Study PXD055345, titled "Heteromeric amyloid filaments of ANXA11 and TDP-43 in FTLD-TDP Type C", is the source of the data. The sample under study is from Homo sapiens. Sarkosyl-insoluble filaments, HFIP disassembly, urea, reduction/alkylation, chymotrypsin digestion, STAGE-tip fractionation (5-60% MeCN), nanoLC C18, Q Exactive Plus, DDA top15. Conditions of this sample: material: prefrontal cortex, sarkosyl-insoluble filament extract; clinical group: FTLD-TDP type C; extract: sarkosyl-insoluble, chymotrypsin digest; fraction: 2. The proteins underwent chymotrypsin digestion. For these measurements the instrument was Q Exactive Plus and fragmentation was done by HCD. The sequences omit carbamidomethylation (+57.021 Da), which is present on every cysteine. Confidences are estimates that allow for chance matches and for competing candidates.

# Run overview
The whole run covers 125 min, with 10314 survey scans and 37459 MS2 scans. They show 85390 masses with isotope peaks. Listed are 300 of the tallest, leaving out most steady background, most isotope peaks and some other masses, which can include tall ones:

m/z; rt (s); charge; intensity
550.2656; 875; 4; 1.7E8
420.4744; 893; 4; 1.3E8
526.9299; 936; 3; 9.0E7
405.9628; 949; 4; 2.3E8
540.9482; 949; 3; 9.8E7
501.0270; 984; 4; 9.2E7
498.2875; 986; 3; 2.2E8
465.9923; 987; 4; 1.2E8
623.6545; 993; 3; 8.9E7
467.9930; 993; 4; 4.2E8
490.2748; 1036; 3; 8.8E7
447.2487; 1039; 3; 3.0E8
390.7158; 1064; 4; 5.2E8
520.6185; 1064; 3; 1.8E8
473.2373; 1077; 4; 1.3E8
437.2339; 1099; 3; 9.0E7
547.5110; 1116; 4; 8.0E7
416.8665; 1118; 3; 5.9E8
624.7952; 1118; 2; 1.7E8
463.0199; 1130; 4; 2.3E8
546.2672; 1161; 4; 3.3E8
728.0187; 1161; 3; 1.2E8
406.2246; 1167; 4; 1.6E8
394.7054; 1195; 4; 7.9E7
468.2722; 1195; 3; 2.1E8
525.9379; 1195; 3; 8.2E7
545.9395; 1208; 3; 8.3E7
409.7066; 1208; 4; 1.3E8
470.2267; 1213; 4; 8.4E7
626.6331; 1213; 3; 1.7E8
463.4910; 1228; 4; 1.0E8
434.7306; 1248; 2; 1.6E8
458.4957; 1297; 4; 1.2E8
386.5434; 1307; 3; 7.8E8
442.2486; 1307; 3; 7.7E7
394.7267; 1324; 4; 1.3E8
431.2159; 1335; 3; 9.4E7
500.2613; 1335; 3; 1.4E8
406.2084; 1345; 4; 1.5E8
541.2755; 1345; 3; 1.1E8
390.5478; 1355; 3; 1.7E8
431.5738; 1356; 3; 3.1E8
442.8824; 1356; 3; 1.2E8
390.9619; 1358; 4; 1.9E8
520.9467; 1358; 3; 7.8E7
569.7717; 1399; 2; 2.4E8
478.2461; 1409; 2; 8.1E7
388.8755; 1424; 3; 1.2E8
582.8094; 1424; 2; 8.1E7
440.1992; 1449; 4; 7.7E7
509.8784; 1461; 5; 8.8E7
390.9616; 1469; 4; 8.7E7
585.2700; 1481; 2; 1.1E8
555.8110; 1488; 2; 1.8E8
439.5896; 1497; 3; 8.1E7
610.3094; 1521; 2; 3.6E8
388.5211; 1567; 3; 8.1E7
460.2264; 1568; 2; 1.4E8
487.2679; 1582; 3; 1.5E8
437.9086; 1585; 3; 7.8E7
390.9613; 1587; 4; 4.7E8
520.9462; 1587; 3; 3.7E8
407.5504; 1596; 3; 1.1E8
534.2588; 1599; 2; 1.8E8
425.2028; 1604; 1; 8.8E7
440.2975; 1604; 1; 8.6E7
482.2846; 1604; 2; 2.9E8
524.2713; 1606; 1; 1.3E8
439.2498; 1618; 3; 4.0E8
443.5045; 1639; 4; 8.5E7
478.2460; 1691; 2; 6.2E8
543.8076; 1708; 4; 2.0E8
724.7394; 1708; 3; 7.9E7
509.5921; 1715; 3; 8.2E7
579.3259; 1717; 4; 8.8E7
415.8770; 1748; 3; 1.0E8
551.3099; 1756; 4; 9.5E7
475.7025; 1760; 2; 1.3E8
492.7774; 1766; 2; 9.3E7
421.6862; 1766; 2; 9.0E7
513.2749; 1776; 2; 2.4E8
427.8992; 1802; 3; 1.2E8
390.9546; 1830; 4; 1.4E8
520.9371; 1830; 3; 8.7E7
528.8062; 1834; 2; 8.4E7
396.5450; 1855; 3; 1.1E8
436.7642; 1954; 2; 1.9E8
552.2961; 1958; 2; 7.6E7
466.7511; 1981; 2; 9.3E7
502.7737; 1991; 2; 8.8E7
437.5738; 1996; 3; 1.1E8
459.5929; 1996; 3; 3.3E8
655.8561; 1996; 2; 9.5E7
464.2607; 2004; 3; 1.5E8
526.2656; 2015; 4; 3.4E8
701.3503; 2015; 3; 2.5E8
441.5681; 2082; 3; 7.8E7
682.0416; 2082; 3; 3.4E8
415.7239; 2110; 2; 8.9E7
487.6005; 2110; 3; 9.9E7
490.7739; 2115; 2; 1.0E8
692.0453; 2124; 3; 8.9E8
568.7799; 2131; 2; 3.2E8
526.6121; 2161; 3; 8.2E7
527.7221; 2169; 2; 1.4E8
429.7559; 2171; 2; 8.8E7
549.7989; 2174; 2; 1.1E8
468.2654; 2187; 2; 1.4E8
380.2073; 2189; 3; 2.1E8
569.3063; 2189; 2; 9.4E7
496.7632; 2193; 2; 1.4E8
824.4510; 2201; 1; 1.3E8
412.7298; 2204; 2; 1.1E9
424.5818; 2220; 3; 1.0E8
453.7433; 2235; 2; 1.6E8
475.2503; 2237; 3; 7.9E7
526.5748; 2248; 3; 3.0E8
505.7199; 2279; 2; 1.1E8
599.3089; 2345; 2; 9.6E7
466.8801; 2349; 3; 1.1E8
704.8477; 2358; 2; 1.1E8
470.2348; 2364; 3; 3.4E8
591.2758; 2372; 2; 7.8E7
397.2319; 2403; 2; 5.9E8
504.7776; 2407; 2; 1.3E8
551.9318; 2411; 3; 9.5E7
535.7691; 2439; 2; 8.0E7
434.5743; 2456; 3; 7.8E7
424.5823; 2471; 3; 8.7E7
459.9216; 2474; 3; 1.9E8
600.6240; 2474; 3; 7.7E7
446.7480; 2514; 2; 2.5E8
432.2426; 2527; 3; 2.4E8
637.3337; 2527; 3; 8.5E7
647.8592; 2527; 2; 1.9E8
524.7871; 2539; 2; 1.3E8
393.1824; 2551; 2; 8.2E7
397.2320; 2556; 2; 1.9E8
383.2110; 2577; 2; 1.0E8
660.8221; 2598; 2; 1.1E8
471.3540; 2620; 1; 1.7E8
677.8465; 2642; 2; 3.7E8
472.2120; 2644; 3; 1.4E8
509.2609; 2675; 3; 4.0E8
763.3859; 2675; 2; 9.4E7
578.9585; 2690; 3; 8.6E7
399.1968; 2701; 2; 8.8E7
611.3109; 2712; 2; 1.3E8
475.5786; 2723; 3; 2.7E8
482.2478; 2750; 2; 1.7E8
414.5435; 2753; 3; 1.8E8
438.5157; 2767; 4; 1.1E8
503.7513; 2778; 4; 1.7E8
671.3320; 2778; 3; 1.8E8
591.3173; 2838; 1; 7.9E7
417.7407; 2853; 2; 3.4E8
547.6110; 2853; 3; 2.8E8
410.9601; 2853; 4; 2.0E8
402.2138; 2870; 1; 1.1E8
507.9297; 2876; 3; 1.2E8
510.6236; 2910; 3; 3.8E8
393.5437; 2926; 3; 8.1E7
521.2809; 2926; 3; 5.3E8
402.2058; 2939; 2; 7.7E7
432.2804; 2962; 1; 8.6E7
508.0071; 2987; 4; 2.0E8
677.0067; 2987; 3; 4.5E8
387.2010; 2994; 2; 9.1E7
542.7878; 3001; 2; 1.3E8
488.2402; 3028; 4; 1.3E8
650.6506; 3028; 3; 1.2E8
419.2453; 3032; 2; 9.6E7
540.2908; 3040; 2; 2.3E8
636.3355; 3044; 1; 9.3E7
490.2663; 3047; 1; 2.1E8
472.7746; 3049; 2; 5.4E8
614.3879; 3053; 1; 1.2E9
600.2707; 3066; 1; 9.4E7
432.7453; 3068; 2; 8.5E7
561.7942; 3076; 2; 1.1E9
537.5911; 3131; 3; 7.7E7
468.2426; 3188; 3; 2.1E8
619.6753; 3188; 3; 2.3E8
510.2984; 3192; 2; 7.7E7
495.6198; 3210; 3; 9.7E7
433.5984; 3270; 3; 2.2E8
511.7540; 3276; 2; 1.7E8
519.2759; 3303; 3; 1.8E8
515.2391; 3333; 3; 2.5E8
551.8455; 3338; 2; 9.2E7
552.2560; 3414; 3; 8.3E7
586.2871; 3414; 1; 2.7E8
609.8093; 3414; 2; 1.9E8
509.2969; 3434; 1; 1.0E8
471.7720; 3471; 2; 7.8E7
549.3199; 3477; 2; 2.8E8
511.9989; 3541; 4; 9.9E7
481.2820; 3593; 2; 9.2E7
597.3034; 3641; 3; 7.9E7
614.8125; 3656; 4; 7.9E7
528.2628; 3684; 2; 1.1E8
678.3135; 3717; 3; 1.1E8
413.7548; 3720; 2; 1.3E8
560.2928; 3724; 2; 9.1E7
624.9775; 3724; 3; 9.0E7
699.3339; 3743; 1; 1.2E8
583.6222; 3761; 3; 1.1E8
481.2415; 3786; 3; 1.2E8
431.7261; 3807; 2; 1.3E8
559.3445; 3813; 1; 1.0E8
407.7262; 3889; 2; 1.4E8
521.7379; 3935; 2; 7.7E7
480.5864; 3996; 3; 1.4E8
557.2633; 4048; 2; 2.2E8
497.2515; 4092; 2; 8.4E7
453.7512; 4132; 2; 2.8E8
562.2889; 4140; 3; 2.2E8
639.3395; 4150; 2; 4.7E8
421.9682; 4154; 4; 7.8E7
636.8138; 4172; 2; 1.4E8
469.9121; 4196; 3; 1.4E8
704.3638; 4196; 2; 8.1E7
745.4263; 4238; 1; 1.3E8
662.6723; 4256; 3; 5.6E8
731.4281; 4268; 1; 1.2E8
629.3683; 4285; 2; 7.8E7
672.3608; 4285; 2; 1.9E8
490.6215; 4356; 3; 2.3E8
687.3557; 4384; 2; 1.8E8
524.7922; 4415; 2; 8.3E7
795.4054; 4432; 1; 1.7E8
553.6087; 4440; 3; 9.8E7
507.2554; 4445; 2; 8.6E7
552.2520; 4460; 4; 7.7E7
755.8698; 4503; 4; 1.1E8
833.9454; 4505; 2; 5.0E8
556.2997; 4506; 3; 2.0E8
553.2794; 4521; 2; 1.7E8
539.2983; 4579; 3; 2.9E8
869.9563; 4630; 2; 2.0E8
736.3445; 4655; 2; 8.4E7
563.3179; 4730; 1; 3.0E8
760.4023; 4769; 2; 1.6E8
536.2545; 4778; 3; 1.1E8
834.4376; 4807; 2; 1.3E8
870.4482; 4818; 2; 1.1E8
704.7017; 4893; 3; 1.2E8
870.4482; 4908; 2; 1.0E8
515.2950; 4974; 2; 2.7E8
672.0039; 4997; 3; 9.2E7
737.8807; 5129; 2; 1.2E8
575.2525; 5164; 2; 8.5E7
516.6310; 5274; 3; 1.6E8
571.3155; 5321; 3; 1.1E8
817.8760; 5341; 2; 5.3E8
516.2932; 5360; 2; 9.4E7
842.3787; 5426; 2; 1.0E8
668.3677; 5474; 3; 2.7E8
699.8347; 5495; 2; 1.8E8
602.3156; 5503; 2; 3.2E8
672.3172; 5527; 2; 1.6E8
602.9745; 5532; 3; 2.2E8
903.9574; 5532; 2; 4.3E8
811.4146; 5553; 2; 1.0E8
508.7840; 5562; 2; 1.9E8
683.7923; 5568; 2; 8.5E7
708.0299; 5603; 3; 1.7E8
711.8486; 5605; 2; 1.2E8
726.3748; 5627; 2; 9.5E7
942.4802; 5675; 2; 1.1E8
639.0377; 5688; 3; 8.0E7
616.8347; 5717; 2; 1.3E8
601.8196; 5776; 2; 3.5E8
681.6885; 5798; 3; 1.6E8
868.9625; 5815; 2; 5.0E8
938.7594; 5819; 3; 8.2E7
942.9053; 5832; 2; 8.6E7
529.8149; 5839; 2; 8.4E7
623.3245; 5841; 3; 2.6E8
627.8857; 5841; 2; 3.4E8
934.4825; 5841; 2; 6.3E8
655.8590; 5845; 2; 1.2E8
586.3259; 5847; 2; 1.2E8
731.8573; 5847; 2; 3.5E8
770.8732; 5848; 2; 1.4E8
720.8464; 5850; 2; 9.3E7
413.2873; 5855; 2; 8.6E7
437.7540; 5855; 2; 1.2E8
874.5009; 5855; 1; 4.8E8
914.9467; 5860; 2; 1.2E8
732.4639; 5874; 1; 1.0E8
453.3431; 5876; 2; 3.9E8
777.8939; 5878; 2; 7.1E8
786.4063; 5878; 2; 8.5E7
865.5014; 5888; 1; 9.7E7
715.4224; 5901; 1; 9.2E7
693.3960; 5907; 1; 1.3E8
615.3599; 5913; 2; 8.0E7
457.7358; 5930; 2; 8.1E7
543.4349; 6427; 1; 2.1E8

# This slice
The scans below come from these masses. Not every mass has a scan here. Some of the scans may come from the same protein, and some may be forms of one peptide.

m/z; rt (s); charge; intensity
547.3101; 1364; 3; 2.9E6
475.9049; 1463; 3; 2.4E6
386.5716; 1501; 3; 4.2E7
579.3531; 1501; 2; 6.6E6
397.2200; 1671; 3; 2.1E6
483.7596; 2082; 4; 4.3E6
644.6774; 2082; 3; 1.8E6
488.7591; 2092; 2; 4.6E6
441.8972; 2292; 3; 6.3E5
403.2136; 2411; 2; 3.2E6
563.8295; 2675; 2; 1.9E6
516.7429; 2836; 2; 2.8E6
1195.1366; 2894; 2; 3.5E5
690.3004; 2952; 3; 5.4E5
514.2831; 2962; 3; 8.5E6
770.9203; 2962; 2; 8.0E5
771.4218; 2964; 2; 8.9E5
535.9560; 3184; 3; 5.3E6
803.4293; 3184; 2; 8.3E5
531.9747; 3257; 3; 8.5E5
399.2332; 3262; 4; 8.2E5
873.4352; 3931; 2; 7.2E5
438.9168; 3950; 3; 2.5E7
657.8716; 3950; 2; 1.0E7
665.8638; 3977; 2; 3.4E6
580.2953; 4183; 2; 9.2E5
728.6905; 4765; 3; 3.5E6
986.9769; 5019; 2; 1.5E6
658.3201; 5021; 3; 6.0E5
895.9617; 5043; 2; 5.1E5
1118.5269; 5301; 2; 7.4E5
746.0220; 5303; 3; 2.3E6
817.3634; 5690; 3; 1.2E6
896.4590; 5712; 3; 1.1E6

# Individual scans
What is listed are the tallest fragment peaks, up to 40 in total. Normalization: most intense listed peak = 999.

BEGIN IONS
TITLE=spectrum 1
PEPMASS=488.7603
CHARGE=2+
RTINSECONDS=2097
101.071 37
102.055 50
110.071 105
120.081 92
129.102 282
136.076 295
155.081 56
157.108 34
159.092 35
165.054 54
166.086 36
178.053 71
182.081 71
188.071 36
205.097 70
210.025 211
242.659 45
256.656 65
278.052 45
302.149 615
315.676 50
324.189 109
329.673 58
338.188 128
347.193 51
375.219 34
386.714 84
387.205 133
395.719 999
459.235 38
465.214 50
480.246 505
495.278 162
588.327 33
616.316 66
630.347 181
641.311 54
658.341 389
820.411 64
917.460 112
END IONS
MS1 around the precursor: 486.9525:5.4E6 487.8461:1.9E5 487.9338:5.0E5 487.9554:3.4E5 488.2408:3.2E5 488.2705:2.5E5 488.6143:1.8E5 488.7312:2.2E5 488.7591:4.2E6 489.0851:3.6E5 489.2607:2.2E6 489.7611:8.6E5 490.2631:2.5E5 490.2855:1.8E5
Suggested sequence: RARQYPW
P(correct): 99%
From: Septin-6 (SEPTIN6, Q14141) (or a close relative)
Fragment annotation: 205.097: y1; 302.149: y2; 465.214: y3; 820.411: y6; 256.656: b4^2; 338.188: b5^2; 386.714: b6^2; 495.278: b4-NH3; 658.341: b5-NH3; 329.673: b5-NH3^2; 480.246: precursor-NH3^2; 101.071: imm. Q; 136.076: imm. Y; 159.092: imm. W

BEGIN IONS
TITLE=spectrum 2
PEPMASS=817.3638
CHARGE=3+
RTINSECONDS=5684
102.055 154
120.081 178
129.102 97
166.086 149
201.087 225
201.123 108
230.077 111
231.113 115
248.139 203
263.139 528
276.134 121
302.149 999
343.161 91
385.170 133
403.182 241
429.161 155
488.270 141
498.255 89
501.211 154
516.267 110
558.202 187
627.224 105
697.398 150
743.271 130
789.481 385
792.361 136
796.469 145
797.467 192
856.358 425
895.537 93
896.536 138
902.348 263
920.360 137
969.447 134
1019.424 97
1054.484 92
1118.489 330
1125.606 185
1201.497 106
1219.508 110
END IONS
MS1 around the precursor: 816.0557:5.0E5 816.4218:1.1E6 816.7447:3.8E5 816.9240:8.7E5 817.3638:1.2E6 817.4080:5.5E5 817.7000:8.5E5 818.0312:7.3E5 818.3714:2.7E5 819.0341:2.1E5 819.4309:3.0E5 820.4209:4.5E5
Suggested sequence: QFPTDDESVAEIN[+0.9840]GTM[+15.9949]NAHLPF
P(correct): 75%
Also possible: QFPTDDESVAEINGTM[+15.9949]N[+0.9840]AHLPF, probability 10%
Positional isomers that this scan does not fully resolve.
From: Septin-6 (SEPTIN6, Q14141)
Fragment annotation (first sequence): 166.086: y1; 263.139: y2; 1118.489: y10; 276.134: b2; 920.360: b8; 1019.424: b9; 1219.508: b11; 902.348: b8-H2O; 1201.497: b11-H2O; 248.139: a2; 429.161: int. PTDD; 558.202: int. PTDDE; 102.055: imm. E; 120.081: imm. F

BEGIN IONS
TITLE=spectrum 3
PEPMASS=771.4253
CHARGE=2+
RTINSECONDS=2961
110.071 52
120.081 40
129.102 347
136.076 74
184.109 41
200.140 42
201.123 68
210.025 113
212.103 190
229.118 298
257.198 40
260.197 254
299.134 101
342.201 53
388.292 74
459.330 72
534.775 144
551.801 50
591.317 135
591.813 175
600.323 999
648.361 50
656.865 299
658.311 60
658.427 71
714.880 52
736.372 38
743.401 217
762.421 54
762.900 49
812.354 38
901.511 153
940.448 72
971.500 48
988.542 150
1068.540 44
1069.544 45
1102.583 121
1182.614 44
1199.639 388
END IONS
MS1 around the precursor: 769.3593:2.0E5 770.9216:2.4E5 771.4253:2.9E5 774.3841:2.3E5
Suggested sequence: LDLPNSGGEAQAKKL isolated at M+1
P(correct): 90%
From: 3-hydroxyacyl-CoA dehydrogenase type-2 (HSD17B10, Q99714)
Fragment annotation: 260.197: y2; 388.292: y3; 459.330: y4; 658.427: y6; 901.511: y9; 988.542: y10; 1102.583: y11; 551.801: y11^2; 1199.639: y12; 600.323: y12^2; 656.865: y13^2; 229.118: b2; 342.201: b3; 1182.614: y12-NH3; 591.317: y12-H2O^2; 591.813: y12-NH3^2; 201.123: a2; 184.109: int. PN-CO; 200.140: int. AK; 212.103: int. PN; 257.198: int. KK; 299.134: int. PNS

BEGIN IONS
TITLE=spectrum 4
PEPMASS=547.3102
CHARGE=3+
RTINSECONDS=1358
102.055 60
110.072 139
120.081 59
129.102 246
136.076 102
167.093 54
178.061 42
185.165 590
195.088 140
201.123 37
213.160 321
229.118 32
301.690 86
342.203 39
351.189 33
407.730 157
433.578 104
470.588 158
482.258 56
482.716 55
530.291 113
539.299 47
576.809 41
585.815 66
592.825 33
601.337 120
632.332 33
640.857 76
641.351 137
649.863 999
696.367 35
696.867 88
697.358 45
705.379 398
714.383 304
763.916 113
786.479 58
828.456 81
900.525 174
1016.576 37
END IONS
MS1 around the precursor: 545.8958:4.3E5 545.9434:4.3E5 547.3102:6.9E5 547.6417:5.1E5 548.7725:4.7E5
Suggested sequence: IVEPGQEAKRGINTK
P(correct): 90%
From: Isoform 2 of Ankyrin repeat and sterile alpha motif domain-containing protein 1B (ANKS1B, Q7Z6G8-2) (or a close relative)
Fragment annotation: 1016.576: y9; 601.337: y11^2; 649.863: y12^2; 433.578: y12^3; 714.383: y13^2; 763.916: y14^2; 213.160: b2; 342.203: b3; 129.102: y1-H2O; 592.825: y11-NH3^2; 640.857: y12-H2O^2; 641.351: y12-NH3^2; 705.379: y13-H2O^2; 185.165: a2; 201.123: int. VE-CO; 229.118: int. VE; 102.055: imm. E

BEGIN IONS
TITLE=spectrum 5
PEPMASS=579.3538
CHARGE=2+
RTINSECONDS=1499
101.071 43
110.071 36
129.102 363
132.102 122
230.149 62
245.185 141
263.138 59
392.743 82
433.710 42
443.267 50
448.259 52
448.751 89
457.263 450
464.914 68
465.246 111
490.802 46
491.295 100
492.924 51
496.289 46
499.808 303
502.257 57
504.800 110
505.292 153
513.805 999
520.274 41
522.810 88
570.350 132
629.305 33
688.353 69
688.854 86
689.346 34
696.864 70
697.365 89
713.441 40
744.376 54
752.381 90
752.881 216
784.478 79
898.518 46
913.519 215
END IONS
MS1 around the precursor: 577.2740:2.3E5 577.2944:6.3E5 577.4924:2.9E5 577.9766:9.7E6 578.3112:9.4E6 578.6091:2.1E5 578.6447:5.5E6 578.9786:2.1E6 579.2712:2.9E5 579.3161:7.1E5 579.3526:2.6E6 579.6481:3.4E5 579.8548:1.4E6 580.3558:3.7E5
Suggested sequence: KQRKTAAELL
P(correct): 90%
From: Septin-6 (SEPTIN6, Q14141)
Fragment annotation: 132.102: y1; 245.185: y2; 713.441: b6; 784.478: b7; 392.743: b7^2; 913.519: b8; 457.263: b8^2; 513.805: b9^2; 448.259: b8-H2O^2; 448.751: b8-NH3^2; 504.800: b9-H2O^2; 505.292: b9-NH3^2; 570.350: precursor-H2O^2; 230.149: int. KT; 101.071: imm. Q

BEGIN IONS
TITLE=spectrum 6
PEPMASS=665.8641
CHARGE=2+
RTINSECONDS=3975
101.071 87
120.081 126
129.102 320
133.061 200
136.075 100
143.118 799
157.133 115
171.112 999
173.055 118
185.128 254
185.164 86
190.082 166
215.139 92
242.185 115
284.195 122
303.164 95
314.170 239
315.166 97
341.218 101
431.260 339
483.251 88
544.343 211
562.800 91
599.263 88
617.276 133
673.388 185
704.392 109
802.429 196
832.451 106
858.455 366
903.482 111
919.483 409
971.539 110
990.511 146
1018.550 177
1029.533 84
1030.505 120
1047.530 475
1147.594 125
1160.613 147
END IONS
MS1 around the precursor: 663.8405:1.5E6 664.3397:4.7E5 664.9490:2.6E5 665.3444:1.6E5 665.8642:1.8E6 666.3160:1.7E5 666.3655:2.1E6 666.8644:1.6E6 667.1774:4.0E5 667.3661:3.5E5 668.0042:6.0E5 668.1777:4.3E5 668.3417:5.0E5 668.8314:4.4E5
Suggested sequence: AVIGSTEELKIGN
P(correct): 99%
From: Septin-6 (SEPTIN6, Q14141)
Fragment annotation: 133.061: y1; 190.082: y2; 303.164: y3; 431.260: y4; 544.343: y5; 673.388: y6; 802.429: y7; 903.482: y8; 990.511: y9; 1047.530: y10; 1160.613: y11; 171.112: b2; 284.195: b3; 341.218: b4; 173.055: y2-NH3; 1030.505: y10-NH3; 143.118: a2; 242.185: int. LK

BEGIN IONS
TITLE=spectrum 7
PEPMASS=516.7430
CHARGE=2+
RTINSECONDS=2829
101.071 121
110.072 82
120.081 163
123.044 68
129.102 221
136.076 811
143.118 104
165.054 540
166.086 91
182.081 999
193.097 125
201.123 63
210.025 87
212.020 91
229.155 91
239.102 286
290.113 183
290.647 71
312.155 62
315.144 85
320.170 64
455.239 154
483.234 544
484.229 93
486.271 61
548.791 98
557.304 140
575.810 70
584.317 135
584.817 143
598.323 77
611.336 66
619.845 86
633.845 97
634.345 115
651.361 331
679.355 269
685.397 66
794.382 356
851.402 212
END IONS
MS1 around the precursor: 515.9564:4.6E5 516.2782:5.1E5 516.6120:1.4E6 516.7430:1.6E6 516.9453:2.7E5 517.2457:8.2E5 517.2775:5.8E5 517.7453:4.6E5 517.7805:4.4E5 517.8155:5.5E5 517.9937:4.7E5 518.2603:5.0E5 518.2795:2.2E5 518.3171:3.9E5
Suggested sequence: RYYPVDGY
P(correct): 99%
From: Isoform 2 of Ankyrin repeat and sterile alpha motif domain-containing protein 1B (ANKS1B, Q7Z6G8-2) (or a close relative)
Fragment annotation: 182.081: y1; 239.102: y2; 320.170: b2; 483.234: b3; 290.647: b4^2; 679.355: b5; 794.382: b6; 851.402: b7; 455.239: a3; 651.361: a5; 312.155: int. PVD; 136.076: imm. Y

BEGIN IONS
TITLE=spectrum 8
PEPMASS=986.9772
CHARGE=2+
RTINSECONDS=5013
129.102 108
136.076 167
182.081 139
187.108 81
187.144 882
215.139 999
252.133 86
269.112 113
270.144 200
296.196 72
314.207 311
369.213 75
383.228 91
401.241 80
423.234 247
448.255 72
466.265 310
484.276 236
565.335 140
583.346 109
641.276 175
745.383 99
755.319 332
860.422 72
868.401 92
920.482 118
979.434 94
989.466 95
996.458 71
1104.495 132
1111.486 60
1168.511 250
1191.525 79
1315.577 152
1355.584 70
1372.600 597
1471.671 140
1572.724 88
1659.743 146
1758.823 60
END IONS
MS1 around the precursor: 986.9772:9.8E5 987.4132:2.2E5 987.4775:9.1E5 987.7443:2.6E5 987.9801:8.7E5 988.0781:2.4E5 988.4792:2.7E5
Suggested sequence: TIVSTVGFGDQINKEDSY
P(correct): 99%
From: Septin-6 (SEPTIN6, Q14141)
Fragment annotation: 182.081: y1; 269.112: y2; 641.276: y5; 755.319: y6; 868.401: y7; 996.458: y8; 1111.486: y9; 1168.511: y10; 1315.577: y11; 1372.600: y12; 1471.671: y13; 1572.724: y14; 1659.743: y15; 1758.823: y16; 215.139: b2; 314.207: b3; 401.241: b4; 979.434: y8-NH3; 1355.584: y12-NH3; 296.196: b3-H2O; 383.228: b4-H2O; 484.276: b5-H2O; 583.346: b6-H2O; 187.144: a2; 187.108: int. VS; 136.076: imm. Y

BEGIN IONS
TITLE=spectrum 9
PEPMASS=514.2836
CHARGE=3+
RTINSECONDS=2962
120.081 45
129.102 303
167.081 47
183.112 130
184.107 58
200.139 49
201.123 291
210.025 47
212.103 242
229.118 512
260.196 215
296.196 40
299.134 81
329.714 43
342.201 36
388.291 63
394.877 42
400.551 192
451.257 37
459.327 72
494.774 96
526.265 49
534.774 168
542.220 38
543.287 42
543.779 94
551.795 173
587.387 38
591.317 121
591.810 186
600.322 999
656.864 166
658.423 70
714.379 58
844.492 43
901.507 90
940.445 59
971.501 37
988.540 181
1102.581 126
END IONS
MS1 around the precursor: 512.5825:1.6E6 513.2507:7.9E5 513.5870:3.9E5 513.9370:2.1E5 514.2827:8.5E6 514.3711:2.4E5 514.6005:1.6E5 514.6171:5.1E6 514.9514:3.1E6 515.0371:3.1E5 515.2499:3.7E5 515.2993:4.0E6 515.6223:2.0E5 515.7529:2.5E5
Suggested sequence: LDLPNSGGEAQAKKL
P(correct): 99%
From: 3-hydroxyacyl-CoA dehydrogenase type-2 (HSD17B10, Q99714)
Fragment annotation: 260.196: y2; 388.291: y3; 459.327: y4; 587.387: y5; 658.423: y6; 329.714: y6^2; 844.492: y8; 901.507: y9; 451.257: y9^2; 988.540: y10; 494.774: y10^2; 1102.581: y11; 551.795: y11^2; 600.322: y12^2; 400.551: y12^3; 656.864: y13^2; 714.379: y14^2; 229.118: b2; 342.201: b3; 543.287: y11-NH3^2; 591.317: y12-H2O^2; 591.810: y12-NH3^2; 201.123: a2; 184.107: int. PN-CO; 200.139: int. AK; 212.103: int. PN; 299.134: int. PNS; 542.220: int. PNSGGE

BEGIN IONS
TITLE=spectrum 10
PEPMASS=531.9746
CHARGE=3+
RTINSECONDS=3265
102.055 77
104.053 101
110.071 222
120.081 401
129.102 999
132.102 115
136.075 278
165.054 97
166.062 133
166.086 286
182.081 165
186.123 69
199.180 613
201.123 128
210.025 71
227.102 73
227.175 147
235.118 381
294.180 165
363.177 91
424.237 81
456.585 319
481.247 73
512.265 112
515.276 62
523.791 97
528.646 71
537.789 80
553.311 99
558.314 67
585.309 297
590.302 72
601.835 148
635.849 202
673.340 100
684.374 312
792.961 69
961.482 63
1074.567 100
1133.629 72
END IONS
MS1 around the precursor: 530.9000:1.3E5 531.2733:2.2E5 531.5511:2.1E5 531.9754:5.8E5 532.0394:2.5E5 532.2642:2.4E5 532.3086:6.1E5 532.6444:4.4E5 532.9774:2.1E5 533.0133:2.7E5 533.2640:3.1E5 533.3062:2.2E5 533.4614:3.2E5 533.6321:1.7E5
Suggested sequence: ILPHQQVDKGAIKF
P(correct): 90%
From: Malignant T-cell-amplified sequence 1 (MCTS1, Q9ULC4) (or a close relative)
Fragment annotation: 166.086: y1; 294.180: y2; 1133.629: y10; 635.849: y11^2; 424.237: y11^3; 684.374: y12^2; 456.585: y12^3; 227.175: b2; 558.314: y10-H2O^2; 199.180: a2; 363.177: int. PHQ; 590.302: int. PHQQV; 110.071: imm. H; 120.081: imm. F

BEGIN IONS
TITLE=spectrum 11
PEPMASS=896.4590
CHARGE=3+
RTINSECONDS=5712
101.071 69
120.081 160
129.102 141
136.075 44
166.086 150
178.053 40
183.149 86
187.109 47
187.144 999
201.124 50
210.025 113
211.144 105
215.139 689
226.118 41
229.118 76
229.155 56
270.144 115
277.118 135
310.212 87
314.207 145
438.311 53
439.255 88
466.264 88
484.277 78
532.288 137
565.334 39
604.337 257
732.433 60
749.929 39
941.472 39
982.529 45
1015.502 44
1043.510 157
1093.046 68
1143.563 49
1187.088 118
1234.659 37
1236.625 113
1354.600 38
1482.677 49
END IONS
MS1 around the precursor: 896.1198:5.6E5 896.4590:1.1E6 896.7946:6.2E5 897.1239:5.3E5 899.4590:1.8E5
Suggested sequence: TIVSTVGFGDQINKEDSYKPIVEF isolated at M+1
P(correct): 90%
From: Septin-6 (SEPTIN6, Q14141)
Fragment annotation: 166.086: y1; 604.337: y5; 732.433: y6; 982.529: y8; 941.472: y16^2; 1043.510: y18^2; 1093.046: y19^2; 1143.563: y20^2; 1187.088: y21^2; 1236.625: y22^2; 215.139: b2; 314.207: b3; 277.118: y2-H2O; 484.277: b5-H2O; 187.144: a2; 183.149: int. PI-CO; 187.109: int. VS; 201.124: int. TV; 211.144: int. PI; 229.118: int. VE; 310.212: int. PIV; 438.311: int. KPIV; 439.255: int. PIVE; 101.071: imm. Q; 120.081: imm. F; 136.075: imm. Y

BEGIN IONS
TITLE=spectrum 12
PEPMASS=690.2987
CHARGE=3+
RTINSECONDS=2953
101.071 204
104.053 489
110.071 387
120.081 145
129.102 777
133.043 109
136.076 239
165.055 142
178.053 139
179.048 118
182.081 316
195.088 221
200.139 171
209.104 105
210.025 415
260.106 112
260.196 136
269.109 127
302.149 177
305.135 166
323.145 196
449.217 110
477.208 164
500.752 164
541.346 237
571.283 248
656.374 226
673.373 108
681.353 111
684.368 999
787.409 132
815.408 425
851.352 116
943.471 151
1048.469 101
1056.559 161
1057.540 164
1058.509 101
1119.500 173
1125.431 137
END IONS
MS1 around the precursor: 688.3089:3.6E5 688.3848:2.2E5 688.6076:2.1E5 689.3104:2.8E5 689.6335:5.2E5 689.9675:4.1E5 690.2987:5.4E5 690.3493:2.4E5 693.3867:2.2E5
Suggested sequence: VREEGLMQNCNQMHASY isolated at M+2
P(correct): 65%
Also possible: VREEGLMQN[+0.9840]CNQMHASY isolated at M+1, probability 20%; VREEGLMQNCN[+0.9840]QMHASY isolated at M+1, probability 5%
Deamidation and a 13C precursor both add about 1 Da.
From: Glutamate decarboxylase 2 (GAD2, Q05329)
Fragment annotation (first sequence): 182.081: y1; 477.208: y4; 571.283: b5; 684.368: b6; 815.408: b7; 943.471: b8; 120.081: b2-NH3^2; 656.374: a6; 787.409: a7; 209.104: int. HA; 260.106: int. MQ; 269.109: int. MH; 101.071: imm. Q; 104.053: imm. M; 110.071: imm. H; 133.043: imm. C(cam); 136.076: imm. Y

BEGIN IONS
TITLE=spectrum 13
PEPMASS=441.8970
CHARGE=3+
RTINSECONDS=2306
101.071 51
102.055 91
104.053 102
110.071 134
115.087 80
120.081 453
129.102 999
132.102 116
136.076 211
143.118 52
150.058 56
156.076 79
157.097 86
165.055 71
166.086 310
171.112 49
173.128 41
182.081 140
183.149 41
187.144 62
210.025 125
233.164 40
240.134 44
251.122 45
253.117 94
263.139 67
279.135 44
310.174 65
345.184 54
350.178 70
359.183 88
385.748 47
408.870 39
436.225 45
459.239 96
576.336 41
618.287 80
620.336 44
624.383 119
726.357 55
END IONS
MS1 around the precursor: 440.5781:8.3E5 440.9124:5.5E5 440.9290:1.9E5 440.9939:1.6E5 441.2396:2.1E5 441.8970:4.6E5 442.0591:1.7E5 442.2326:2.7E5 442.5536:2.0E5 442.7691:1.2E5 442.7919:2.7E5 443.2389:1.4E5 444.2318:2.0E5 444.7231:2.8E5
Suggested sequence: KMFPEVKEKGM
P(correct): 45%
From: Glutamate decarboxylase 2 (GAD2, Q05329), if the peptide is right
Fragment annotation: 150.058: y1; 459.239: y8^2; 436.225: precursor-NH3^3; 102.055: imm. E; 104.053: imm. M; 120.081: imm. F

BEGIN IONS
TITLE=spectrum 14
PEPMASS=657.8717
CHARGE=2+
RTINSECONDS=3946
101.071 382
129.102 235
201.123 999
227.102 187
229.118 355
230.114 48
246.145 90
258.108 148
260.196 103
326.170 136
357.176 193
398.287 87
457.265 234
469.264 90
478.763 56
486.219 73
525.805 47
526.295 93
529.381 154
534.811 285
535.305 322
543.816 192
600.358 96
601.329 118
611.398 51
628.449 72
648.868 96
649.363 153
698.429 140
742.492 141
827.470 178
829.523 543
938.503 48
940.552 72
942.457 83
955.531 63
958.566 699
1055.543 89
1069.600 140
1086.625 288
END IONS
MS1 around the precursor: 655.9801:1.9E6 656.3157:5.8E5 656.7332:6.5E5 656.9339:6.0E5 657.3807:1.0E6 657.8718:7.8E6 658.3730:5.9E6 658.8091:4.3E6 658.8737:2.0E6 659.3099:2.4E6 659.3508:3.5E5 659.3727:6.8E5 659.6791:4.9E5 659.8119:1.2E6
Suggested sequence: DLQESNVRLKL
P(correct): 99%
From: Septin-6 (SEPTIN6, Q14141)
Fragment annotation: 260.196: y2; 529.381: y4; 628.449: y5; 742.492: y6; 829.523: y7; 958.566: y8; 1086.625: y9; 543.816: y9^2; 600.358: y10^2; 229.118: b2; 357.176: b3; 486.219: b4; 942.457: b8; 1055.543: b9; 940.552: y8-H2O; 1069.600: y9-NH3; 534.811: y9-H2O^2; 535.305: y9-NH3^2; 201.123: a2; 648.868: precursor-H2O^2; 649.363: precursor-NH3^2; 230.114: int. QE-CO; 258.108: int. QE; 398.287: int. RLK; 101.071: imm. Q

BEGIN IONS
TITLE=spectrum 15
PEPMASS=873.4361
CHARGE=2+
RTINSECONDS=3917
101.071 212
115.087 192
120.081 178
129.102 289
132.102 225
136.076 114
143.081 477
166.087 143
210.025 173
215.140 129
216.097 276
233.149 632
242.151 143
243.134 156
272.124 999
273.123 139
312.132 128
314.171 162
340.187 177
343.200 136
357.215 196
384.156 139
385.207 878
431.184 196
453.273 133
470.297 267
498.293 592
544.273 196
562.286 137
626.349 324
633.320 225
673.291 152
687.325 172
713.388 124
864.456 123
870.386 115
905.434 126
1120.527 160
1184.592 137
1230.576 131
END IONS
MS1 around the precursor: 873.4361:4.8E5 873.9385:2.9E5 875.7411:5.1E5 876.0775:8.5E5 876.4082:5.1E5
Suggested sequence: AAELLQSQGSQAGGSQTL
P(correct): 99%
From: Septin-6 (SEPTIN6, Q14141)
Fragment annotation: 132.102: y1; 233.149: y2; 562.286: y6; 633.320: y7; 905.434: y10; 1120.527: y12; 143.081: b2; 272.124: b3; 385.207: b4; 498.293: b5; 626.349: b6; 713.388: b7; 1184.592: b12; 215.140: y2-H2O; 343.200: y3-H2O; 544.273: y6-H2O; 1230.576: y13-H2O; 115.087: a2; 357.215: a4; 470.297: a5; 216.097: int. QS; 242.151: int. LQ; 243.134: int. EL; 314.171: int. AEL; 101.071: imm. Q

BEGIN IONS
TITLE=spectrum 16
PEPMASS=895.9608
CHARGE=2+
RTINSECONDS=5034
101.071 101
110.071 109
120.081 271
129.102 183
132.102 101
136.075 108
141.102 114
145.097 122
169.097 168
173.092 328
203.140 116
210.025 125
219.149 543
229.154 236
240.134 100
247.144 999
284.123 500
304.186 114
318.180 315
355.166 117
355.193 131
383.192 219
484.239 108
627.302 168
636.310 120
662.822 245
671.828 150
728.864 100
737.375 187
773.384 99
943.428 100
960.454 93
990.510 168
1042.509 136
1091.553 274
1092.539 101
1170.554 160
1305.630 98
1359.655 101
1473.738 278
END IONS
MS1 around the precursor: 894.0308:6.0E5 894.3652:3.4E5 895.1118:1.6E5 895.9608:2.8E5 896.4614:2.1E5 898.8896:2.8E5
Suggested sequence: VFAPADVTSEKDVQTAL
P(correct): 99%
From: 3-hydroxyacyl-CoA dehydrogenase type-2 (HSD17B10, Q99714)
Fragment annotation: 132.102: y1; 203.140: y2; 304.186: y3; 990.510: y9; 1091.553: y10; 1473.738: y14; 737.375: y14^2; 247.144: b2; 318.180: b3; 728.864: y14-NH3^2; 671.828: b13-NH3^2; 219.149: a2; 141.102: int. AP-CO; 145.097: int. TA-CO; 169.097: int. AP; 173.092: int. TA; 240.134: int. APA; 284.123: int. PAD; 383.192: int. PADV; 484.239: int. PADVT; 101.071: imm. Q; 120.081: imm. F

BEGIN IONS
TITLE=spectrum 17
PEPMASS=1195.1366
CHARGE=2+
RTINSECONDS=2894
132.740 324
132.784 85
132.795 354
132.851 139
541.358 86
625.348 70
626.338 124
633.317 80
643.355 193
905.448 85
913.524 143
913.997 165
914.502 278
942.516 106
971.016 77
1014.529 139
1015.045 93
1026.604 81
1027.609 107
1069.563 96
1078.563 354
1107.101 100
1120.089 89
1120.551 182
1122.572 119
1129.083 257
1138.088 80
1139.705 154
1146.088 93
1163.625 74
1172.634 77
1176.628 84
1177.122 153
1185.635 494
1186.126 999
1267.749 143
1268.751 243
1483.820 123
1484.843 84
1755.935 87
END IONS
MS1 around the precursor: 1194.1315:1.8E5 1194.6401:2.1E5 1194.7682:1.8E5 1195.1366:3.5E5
Suggested sequence: KQRKTAAELLQSQ[+0.9840]GSQAGGSQTL isolated at M+1
P(correct): 70%
Also possible: KQRKTAAELLQ[+0.9840]SQGSQAGGSQTL isolated at M+1, probability 20%
From: Septin-6 (SEPTIN6, Q14141)
Fragment annotation (first sequence): 633.317: y7; 905.448: y10; 541.358: b4; 913.524: b8; 1026.604: b9; 1139.705: b10; 1267.749: b11; 1483.820: b13; 1755.935: b16; 913.997: b17^2; 942.516: b18^2; 971.016: b19^2; 1014.529: b20^2; 1078.563: b21^2; 1129.083: b22^2; 1069.563: b21-H2O^2; 1120.089: b22-H2O^2; 1120.551: b22-NH3^2; 1185.635: precursor-H2O^2; 1186.126: precursor-NH3^2; 914.502: b17^2 iso1; 1027.609: b9 iso1; 1268.751: b11 iso1

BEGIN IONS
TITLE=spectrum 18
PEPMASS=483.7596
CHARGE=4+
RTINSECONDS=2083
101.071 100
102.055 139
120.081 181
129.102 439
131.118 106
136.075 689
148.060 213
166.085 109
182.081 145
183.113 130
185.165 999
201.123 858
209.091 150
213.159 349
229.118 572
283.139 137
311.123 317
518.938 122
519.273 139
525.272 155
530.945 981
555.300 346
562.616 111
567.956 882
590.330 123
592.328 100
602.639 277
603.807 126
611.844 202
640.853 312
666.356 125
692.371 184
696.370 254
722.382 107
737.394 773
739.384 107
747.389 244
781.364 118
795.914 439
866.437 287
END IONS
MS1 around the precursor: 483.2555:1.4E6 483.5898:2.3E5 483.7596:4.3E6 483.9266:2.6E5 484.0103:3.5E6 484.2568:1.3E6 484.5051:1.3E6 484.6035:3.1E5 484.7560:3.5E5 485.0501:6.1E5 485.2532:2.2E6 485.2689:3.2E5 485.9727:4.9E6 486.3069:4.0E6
Against scan 4, the neutral mass is about 292.10 Da heavier. Recurring here: that scan's b2. Shifted by that mass, divided by the ion's charge: scan 4's y11^2 to 747.389 (y13^2 here), y12^2 to 795.914 (y14^2 here), y12^3 to 530.945 (y14^3 here).
Suggested sequence: IVEPGQEAKRGINTKYE
P(correct): 90%
From: Isoform 2 of Ankyrin repeat and sterile alpha motif domain-containing protein 1B (ANKS1B, Q7Z6G8-2) (or a close relative)
Fragment annotation: 148.060: y1; 311.123: y2; 590.330: y10^2; 747.389: y13^2; 795.914: y14^2; 530.945: y14^3; 213.159: b2; 185.165: a2; 283.139: int. PGQ; 101.071: imm. Q; 102.055: imm. E; 136.075: imm. Y

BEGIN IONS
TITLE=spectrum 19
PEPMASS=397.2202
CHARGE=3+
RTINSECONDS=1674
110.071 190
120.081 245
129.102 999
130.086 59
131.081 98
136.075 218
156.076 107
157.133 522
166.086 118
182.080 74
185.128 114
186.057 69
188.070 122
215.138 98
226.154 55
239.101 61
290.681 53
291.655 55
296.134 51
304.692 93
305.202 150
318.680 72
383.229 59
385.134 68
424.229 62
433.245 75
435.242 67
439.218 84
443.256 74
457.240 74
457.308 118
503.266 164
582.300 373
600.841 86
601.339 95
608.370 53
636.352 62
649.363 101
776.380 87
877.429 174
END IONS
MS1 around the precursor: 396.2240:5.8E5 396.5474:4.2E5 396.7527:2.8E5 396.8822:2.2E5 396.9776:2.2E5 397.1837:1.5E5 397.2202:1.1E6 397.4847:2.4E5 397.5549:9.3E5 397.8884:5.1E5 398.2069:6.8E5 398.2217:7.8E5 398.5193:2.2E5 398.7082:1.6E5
Suggested sequence: AIKTGHPRYF
P(correct): 99%
From: Glutamate decarboxylase 2 (GAD2, Q05329)
Fragment annotation: 166.086: y1; 582.300: y4; 291.655: y4^2; 776.380: y6; 877.429: y7; 439.218: y7^2; 503.266: y8^2; 185.128: b2; 157.133: a2; 296.134: int. TGH; 424.229: int. KTGH; 110.071: imm. H; 120.081: imm. F; 136.075: imm. Y

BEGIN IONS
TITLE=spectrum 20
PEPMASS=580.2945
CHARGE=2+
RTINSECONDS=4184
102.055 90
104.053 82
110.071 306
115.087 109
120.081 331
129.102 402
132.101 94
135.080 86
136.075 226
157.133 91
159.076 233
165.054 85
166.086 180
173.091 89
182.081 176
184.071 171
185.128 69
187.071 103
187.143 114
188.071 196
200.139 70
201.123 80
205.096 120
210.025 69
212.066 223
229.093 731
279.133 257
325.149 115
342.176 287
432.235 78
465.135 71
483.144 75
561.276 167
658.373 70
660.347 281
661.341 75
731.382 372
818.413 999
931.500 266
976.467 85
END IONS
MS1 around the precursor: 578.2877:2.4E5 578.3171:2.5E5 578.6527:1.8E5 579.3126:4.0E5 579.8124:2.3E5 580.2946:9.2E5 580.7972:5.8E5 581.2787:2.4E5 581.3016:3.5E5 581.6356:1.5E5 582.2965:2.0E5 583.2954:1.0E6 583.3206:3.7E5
Suggested sequence: NNLSAVERAW
P(correct): 99%
From: Adenosine receptor A1 (ADORA1, P30542)
Fragment annotation: 205.096: y1; 432.235: y3; 561.276: y4; 660.347: y5; 731.382: y6; 818.413: y7; 931.500: y8; 229.093: b2; 342.176: b3; 212.066: b2-NH3; 325.149: b3-NH3; 159.076: int. SA; 201.123: int. LS; 102.055: imm. E

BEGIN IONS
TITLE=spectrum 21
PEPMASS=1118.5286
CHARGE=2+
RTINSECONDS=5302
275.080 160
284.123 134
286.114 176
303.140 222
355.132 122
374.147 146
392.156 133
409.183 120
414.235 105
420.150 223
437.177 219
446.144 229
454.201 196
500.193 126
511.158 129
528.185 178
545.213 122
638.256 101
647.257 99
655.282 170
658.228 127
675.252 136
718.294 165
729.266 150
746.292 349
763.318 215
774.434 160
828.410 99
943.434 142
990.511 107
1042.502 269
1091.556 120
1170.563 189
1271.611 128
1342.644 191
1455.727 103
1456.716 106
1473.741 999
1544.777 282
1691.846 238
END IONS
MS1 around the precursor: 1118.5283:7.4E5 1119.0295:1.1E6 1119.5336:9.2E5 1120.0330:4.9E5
Against scan 16, this peptide measures about 445.14 Da heavier. The peaks in common include scan 16's y9, y10 and y14. Shifted by that mass: that scan's b3 to 763.318 (b7 here).
Suggested sequence: GNNCVFAPADVTSEKDVQTAL
P(correct): 90%
From: 3-hydroxyacyl-CoA dehydrogenase type-2 (HSD17B10, Q99714)
Fragment annotation: 774.434: y7; 990.511: y9; 1091.556: y10; 1473.741: y14; 1544.777: y15; 1691.846: y16; 286.114: b3; 446.144: b4; 545.213: b5; 763.318: b7; 414.235: y4-H2O; 1455.727: y14-H2O; 1456.716: y14-NH3; 528.185: b5-NH3; 675.252: b6-NH3; 746.292: b7-NH3; 275.080: int. NC; 284.123: int. PAD; 374.147: int. NCV

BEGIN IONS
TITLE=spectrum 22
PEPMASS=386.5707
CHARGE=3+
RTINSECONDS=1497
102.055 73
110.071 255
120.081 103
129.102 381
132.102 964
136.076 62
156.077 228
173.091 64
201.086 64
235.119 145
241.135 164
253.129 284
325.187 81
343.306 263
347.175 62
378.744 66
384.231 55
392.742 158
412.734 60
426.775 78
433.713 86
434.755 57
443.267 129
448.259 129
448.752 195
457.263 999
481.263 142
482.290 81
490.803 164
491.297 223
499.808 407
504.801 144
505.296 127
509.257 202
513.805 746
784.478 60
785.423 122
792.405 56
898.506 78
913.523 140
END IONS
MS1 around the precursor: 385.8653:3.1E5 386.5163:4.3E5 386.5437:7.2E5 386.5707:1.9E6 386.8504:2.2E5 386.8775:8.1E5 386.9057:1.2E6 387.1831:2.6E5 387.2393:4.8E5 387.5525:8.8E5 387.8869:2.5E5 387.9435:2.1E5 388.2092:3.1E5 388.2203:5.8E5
Same neutral mass as scan 5, in a different charge state and at about the same time. The peaks in common include scan 5's b7, b7^2, b8, b8^2, b9^2 and y1.
Suggested sequence: KQRKTAAELL
P(correct): 90%
From: Septin-6 (SEPTIN6, Q14141)
Fragment annotation: 132.102: y1; 784.478: b7; 392.742: b7^2; 913.523: b8; 457.263: b8^2; 513.805: b9^2; 120.081: b2-H2O^2; 384.231: b7-NH3^2; 448.259: b8-H2O^2; 448.752: b8-NH3^2; 504.801: b9-H2O^2; 505.296: b9-NH3^2; 173.091: int. TA; 201.086: int. AE; 102.055: imm. E

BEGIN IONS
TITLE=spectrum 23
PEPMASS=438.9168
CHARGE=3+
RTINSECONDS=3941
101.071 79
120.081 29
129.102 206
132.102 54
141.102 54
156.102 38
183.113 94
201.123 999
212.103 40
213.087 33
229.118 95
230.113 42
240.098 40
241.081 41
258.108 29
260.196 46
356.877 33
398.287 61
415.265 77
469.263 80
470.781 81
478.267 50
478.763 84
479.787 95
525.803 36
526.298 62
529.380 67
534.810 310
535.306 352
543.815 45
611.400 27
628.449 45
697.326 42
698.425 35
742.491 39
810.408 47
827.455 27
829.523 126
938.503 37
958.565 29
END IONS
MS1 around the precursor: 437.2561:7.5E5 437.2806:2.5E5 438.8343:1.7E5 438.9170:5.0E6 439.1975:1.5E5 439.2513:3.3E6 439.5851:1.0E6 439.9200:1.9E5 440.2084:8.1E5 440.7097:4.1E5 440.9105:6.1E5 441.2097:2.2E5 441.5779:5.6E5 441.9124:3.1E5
The same neutral mass as scan 14, at another charge and at about the same time. The peaks in common include scan 14's b2, y2, y4, y5, y6, y7, y8 and y9^2.
Suggested sequence: DLQESNVRLKL
P(correct): 99%
From: Septin-6 (SEPTIN6, Q14141)
Fragment annotation: 132.102: y1; 260.196: y2; 529.380: y4; 628.449: y5; 742.491: y6; 829.523: y7; 415.265: y7^2; 958.565: y8; 479.787: y8^2; 543.815: y9^2; 229.118: b2; 470.781: y8-H2O^2; 534.810: y9-H2O^2; 535.306: y9-NH3^2; 201.123: a2; 230.113: int. QE-CO; 240.098: int. QE-H2O; 258.108: int. QE; 398.287: int. RLK; 101.071: imm. Q

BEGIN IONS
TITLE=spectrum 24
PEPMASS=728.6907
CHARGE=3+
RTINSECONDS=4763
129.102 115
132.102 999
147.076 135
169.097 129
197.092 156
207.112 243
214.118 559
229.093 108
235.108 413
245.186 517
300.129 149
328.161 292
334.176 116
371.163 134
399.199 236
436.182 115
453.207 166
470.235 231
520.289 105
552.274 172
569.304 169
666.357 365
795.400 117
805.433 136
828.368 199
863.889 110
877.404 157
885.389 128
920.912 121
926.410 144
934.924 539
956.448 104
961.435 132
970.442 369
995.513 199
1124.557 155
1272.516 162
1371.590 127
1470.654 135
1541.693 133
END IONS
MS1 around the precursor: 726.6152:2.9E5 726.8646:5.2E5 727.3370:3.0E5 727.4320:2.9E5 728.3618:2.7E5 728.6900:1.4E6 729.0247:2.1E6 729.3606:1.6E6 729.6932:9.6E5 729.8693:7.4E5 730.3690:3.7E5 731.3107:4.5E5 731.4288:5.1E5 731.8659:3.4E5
Suggested sequence: VNNAAVVHGKSLMDSDDDALL
P(correct): 99%
From: Short-chain dehydrogenase/reductase 3 (DHRS3, O75911)
Fragment annotation: 132.102: y1; 245.186: y2; 214.118: b2; 328.161: b3; 399.199: b4; 470.235: b5; 569.304: b6; 805.433: b8; 877.404: b17^2; 934.924: b18^2; 970.442: b19^2; 197.092: b2-NH3; 453.207: b5-NH3; 552.274: b6-NH3; 926.410: b18-NH3^2; 961.435: b19-H2O^2; 229.093: int. NN; 300.129: int. NNA

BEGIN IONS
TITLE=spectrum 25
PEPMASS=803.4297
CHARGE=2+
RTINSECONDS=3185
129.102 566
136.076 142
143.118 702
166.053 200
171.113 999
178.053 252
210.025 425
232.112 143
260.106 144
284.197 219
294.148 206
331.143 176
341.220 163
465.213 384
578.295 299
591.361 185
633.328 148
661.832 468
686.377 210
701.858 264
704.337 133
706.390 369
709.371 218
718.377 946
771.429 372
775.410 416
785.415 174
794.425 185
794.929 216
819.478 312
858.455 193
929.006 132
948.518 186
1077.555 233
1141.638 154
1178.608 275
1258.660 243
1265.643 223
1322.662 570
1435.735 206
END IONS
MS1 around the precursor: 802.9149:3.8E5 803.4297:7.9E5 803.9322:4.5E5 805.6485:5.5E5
Compared with scan 6, this peptide measures about 275.13 Da heavier. Recurring here: that scan's b2, b3 and b4. Shifted by that mass: that scan's y2 to 465.213 (y4 here), y3 to 578.295 (y5 here), y4 to 706.390 (y6 here), y5 to 819.478 (y7 here), y6 to 948.518 (y8 here).
Suggested sequence: AVIGSTEELKIGNKM[+15.9949]
P(correct): 99%
From: Septin-6 (SEPTIN6, Q14141)
Fragment annotation: 166.053: y1; 294.148: y2; 465.213: y4; 578.295: y5; 706.390: y6; 819.478: y7; 948.518: y8; 1077.555: y9; 1178.608: y10; 1265.643: y11; 633.328: y11^2; 1322.662: y12; 661.832: y12^2; 1435.735: y13; 718.377: y13^2; 171.113: b2; 284.197: b3; 341.220: b4; 1141.638: b11; 1258.660: y12-CH4SO; 686.377: y13-CH4SO^2; 709.371: y13-H2O^2; 143.118: a2; 771.429: precursor-CH4SO^2; 794.425: precursor-H2O^2; 794.929: precursor-H2O^2 iso1

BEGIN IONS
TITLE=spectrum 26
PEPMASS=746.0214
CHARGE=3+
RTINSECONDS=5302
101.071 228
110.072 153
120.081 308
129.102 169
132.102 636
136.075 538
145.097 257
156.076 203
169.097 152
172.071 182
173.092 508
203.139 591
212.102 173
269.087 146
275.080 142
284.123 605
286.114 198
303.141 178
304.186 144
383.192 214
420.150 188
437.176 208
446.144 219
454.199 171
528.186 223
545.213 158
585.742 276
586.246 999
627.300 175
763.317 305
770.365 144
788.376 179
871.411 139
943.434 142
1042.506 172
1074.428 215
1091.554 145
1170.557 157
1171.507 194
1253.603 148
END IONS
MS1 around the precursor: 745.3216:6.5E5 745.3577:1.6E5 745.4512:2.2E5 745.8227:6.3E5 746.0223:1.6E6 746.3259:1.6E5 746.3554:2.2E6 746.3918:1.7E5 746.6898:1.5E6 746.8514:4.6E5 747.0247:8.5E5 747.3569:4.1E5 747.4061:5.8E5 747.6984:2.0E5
The same neutral mass as scan 21, at another charge and at about the same time. The peaks in common include that scan's b3, b4, b5, b7 and y10.
Suggested sequence: GNNCVFAPADVTSEKDVQTAL
P(correct): 90%
From: 3-hydroxyacyl-CoA dehydrogenase type-2 (HSD17B10, Q99714)
Fragment annotation: 132.102: y1; 203.139: y2; 304.186: y3; 1091.554: y10; 172.071: b2; 286.114: b3; 446.144: b4; 545.213: b5; 763.317: b7; 269.087: b3-NH3; 528.186: b5-NH3; 284.123: int. PAD; 383.192: int. PADV; 101.071: imm. Q; 120.081: imm. F

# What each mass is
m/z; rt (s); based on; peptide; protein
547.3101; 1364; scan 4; IVEPGQEAKRGINTK; ANKS1B (or a close relative)
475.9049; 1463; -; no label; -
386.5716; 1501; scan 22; KQRKTAAELL; SEPTIN6
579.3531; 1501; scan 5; KQRKTAAELL; SEPTIN6
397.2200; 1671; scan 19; AIKTGHPRYF; GAD2
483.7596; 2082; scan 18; IVEPGQEAKRGINTKYE; ANKS1B (or a close relative)
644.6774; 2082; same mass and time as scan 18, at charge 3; IVEPGQEAKRGINTKYE; ANKS1B (or a close relative)
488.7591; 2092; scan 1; RARQYPW; SEPTIN6 (or a close relative)
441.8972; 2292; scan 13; KMFPEVKEKGM (only a guess); GAD2, if the peptide is right
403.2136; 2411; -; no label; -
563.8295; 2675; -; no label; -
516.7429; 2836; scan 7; RYYPVDGY; ANKS1B (or a close relative)
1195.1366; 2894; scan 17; KQRKTAAELLQSQ[+0.9840]GSQAGGSQTL isolated at M+1 (uncertain); SEPTIN6
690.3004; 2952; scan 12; VREEGLMQNCNQMHASY isolated at M+2 (uncertain); GAD2
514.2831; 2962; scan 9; LDLPNSGGEAQAKKL; HSD17B10
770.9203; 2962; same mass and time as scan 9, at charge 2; LDLPNSGGEAQAKKL; HSD17B10
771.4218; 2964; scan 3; LDLPNSGGEAQAKKL isolated at M+1; HSD17B10
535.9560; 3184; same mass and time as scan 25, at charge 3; AVIGSTEELKIGNKM[+15.9949]; SEPTIN6
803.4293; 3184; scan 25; AVIGSTEELKIGNKM[+15.9949]; SEPTIN6
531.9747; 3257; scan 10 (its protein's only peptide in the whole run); ILPHQQVDKGAIKF; MCTS1 (or a close relative) (rests on one peptide)
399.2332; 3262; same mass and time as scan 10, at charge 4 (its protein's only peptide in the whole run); ILPHQQVDKGAIKF; MCTS1 (or a close relative) (rests on one peptide)
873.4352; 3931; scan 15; AAELLQSQGSQAGGSQTL; SEPTIN6
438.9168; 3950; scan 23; DLQESNVRLKL; SEPTIN6
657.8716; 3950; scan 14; DLQESNVRLKL; SEPTIN6
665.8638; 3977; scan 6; AVIGSTEELKIGN; SEPTIN6
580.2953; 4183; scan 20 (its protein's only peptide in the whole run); NNLSAVERAW; ADORA1 (rests on one peptide)
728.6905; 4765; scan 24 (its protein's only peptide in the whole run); VNNAAVVHGKSLMDSDDDALL; DHRS3 (rests on one peptide)
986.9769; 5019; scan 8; TIVSTVGFGDQINKEDSY; SEPTIN6
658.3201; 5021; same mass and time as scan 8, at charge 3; TIVSTVGFGDQINKEDSY; SEPTIN6
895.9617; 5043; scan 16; VFAPADVTSEKDVQTAL; HSD17B10
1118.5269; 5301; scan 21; GNNCVFAPADVTSEKDVQTAL; HSD17B10
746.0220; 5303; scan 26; GNNCVFAPADVTSEKDVQTAL; HSD17B10
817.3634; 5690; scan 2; QFPTDDESVAEIN[+0.9840]GTM[+15.9949]NAHLPF (site uncertain); SEPTIN6
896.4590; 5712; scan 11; TIVSTVGFGDQINKEDSYKPIVEF isolated at M+1; SEPTIN6

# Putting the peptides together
- Scans 1, 2, 5, 6, 8, 11, 14, 15, 17, 22, 23 and 25: 10 peptides of Septin-6 (SEPTIN6, Q14141). These scans cover residues 87-121, 214-250, 252-258 and 397-419 of its 434 residues. 1 of the peptides could also come from a close relative.
- Scans 3, 9, 16, 21 and 26: 3 peptides of 3-hydroxyacyl-CoA dehydrogenase type-2 (HSD17B10, Q99714). These scans cover residues 40-75 of its 261 residues.
- Scans 4, 7 and 18: 3 peptides of Isoform 2 of Ankyrin repeat and sterile alpha motif domain-containing protein 1B (ANKS1B, Q7Z6G8-2). These scans cover residues 13-20 and 406-422 of its 426 residues. Each could also come from a close relative.
- Scans 12 and 19: 2 peptides of Glutamate decarboxylase 2 (GAD2, Q05329). These scans cover residues 170-179 and 409-425 of its 585 residues. Scan 13 may belong here too.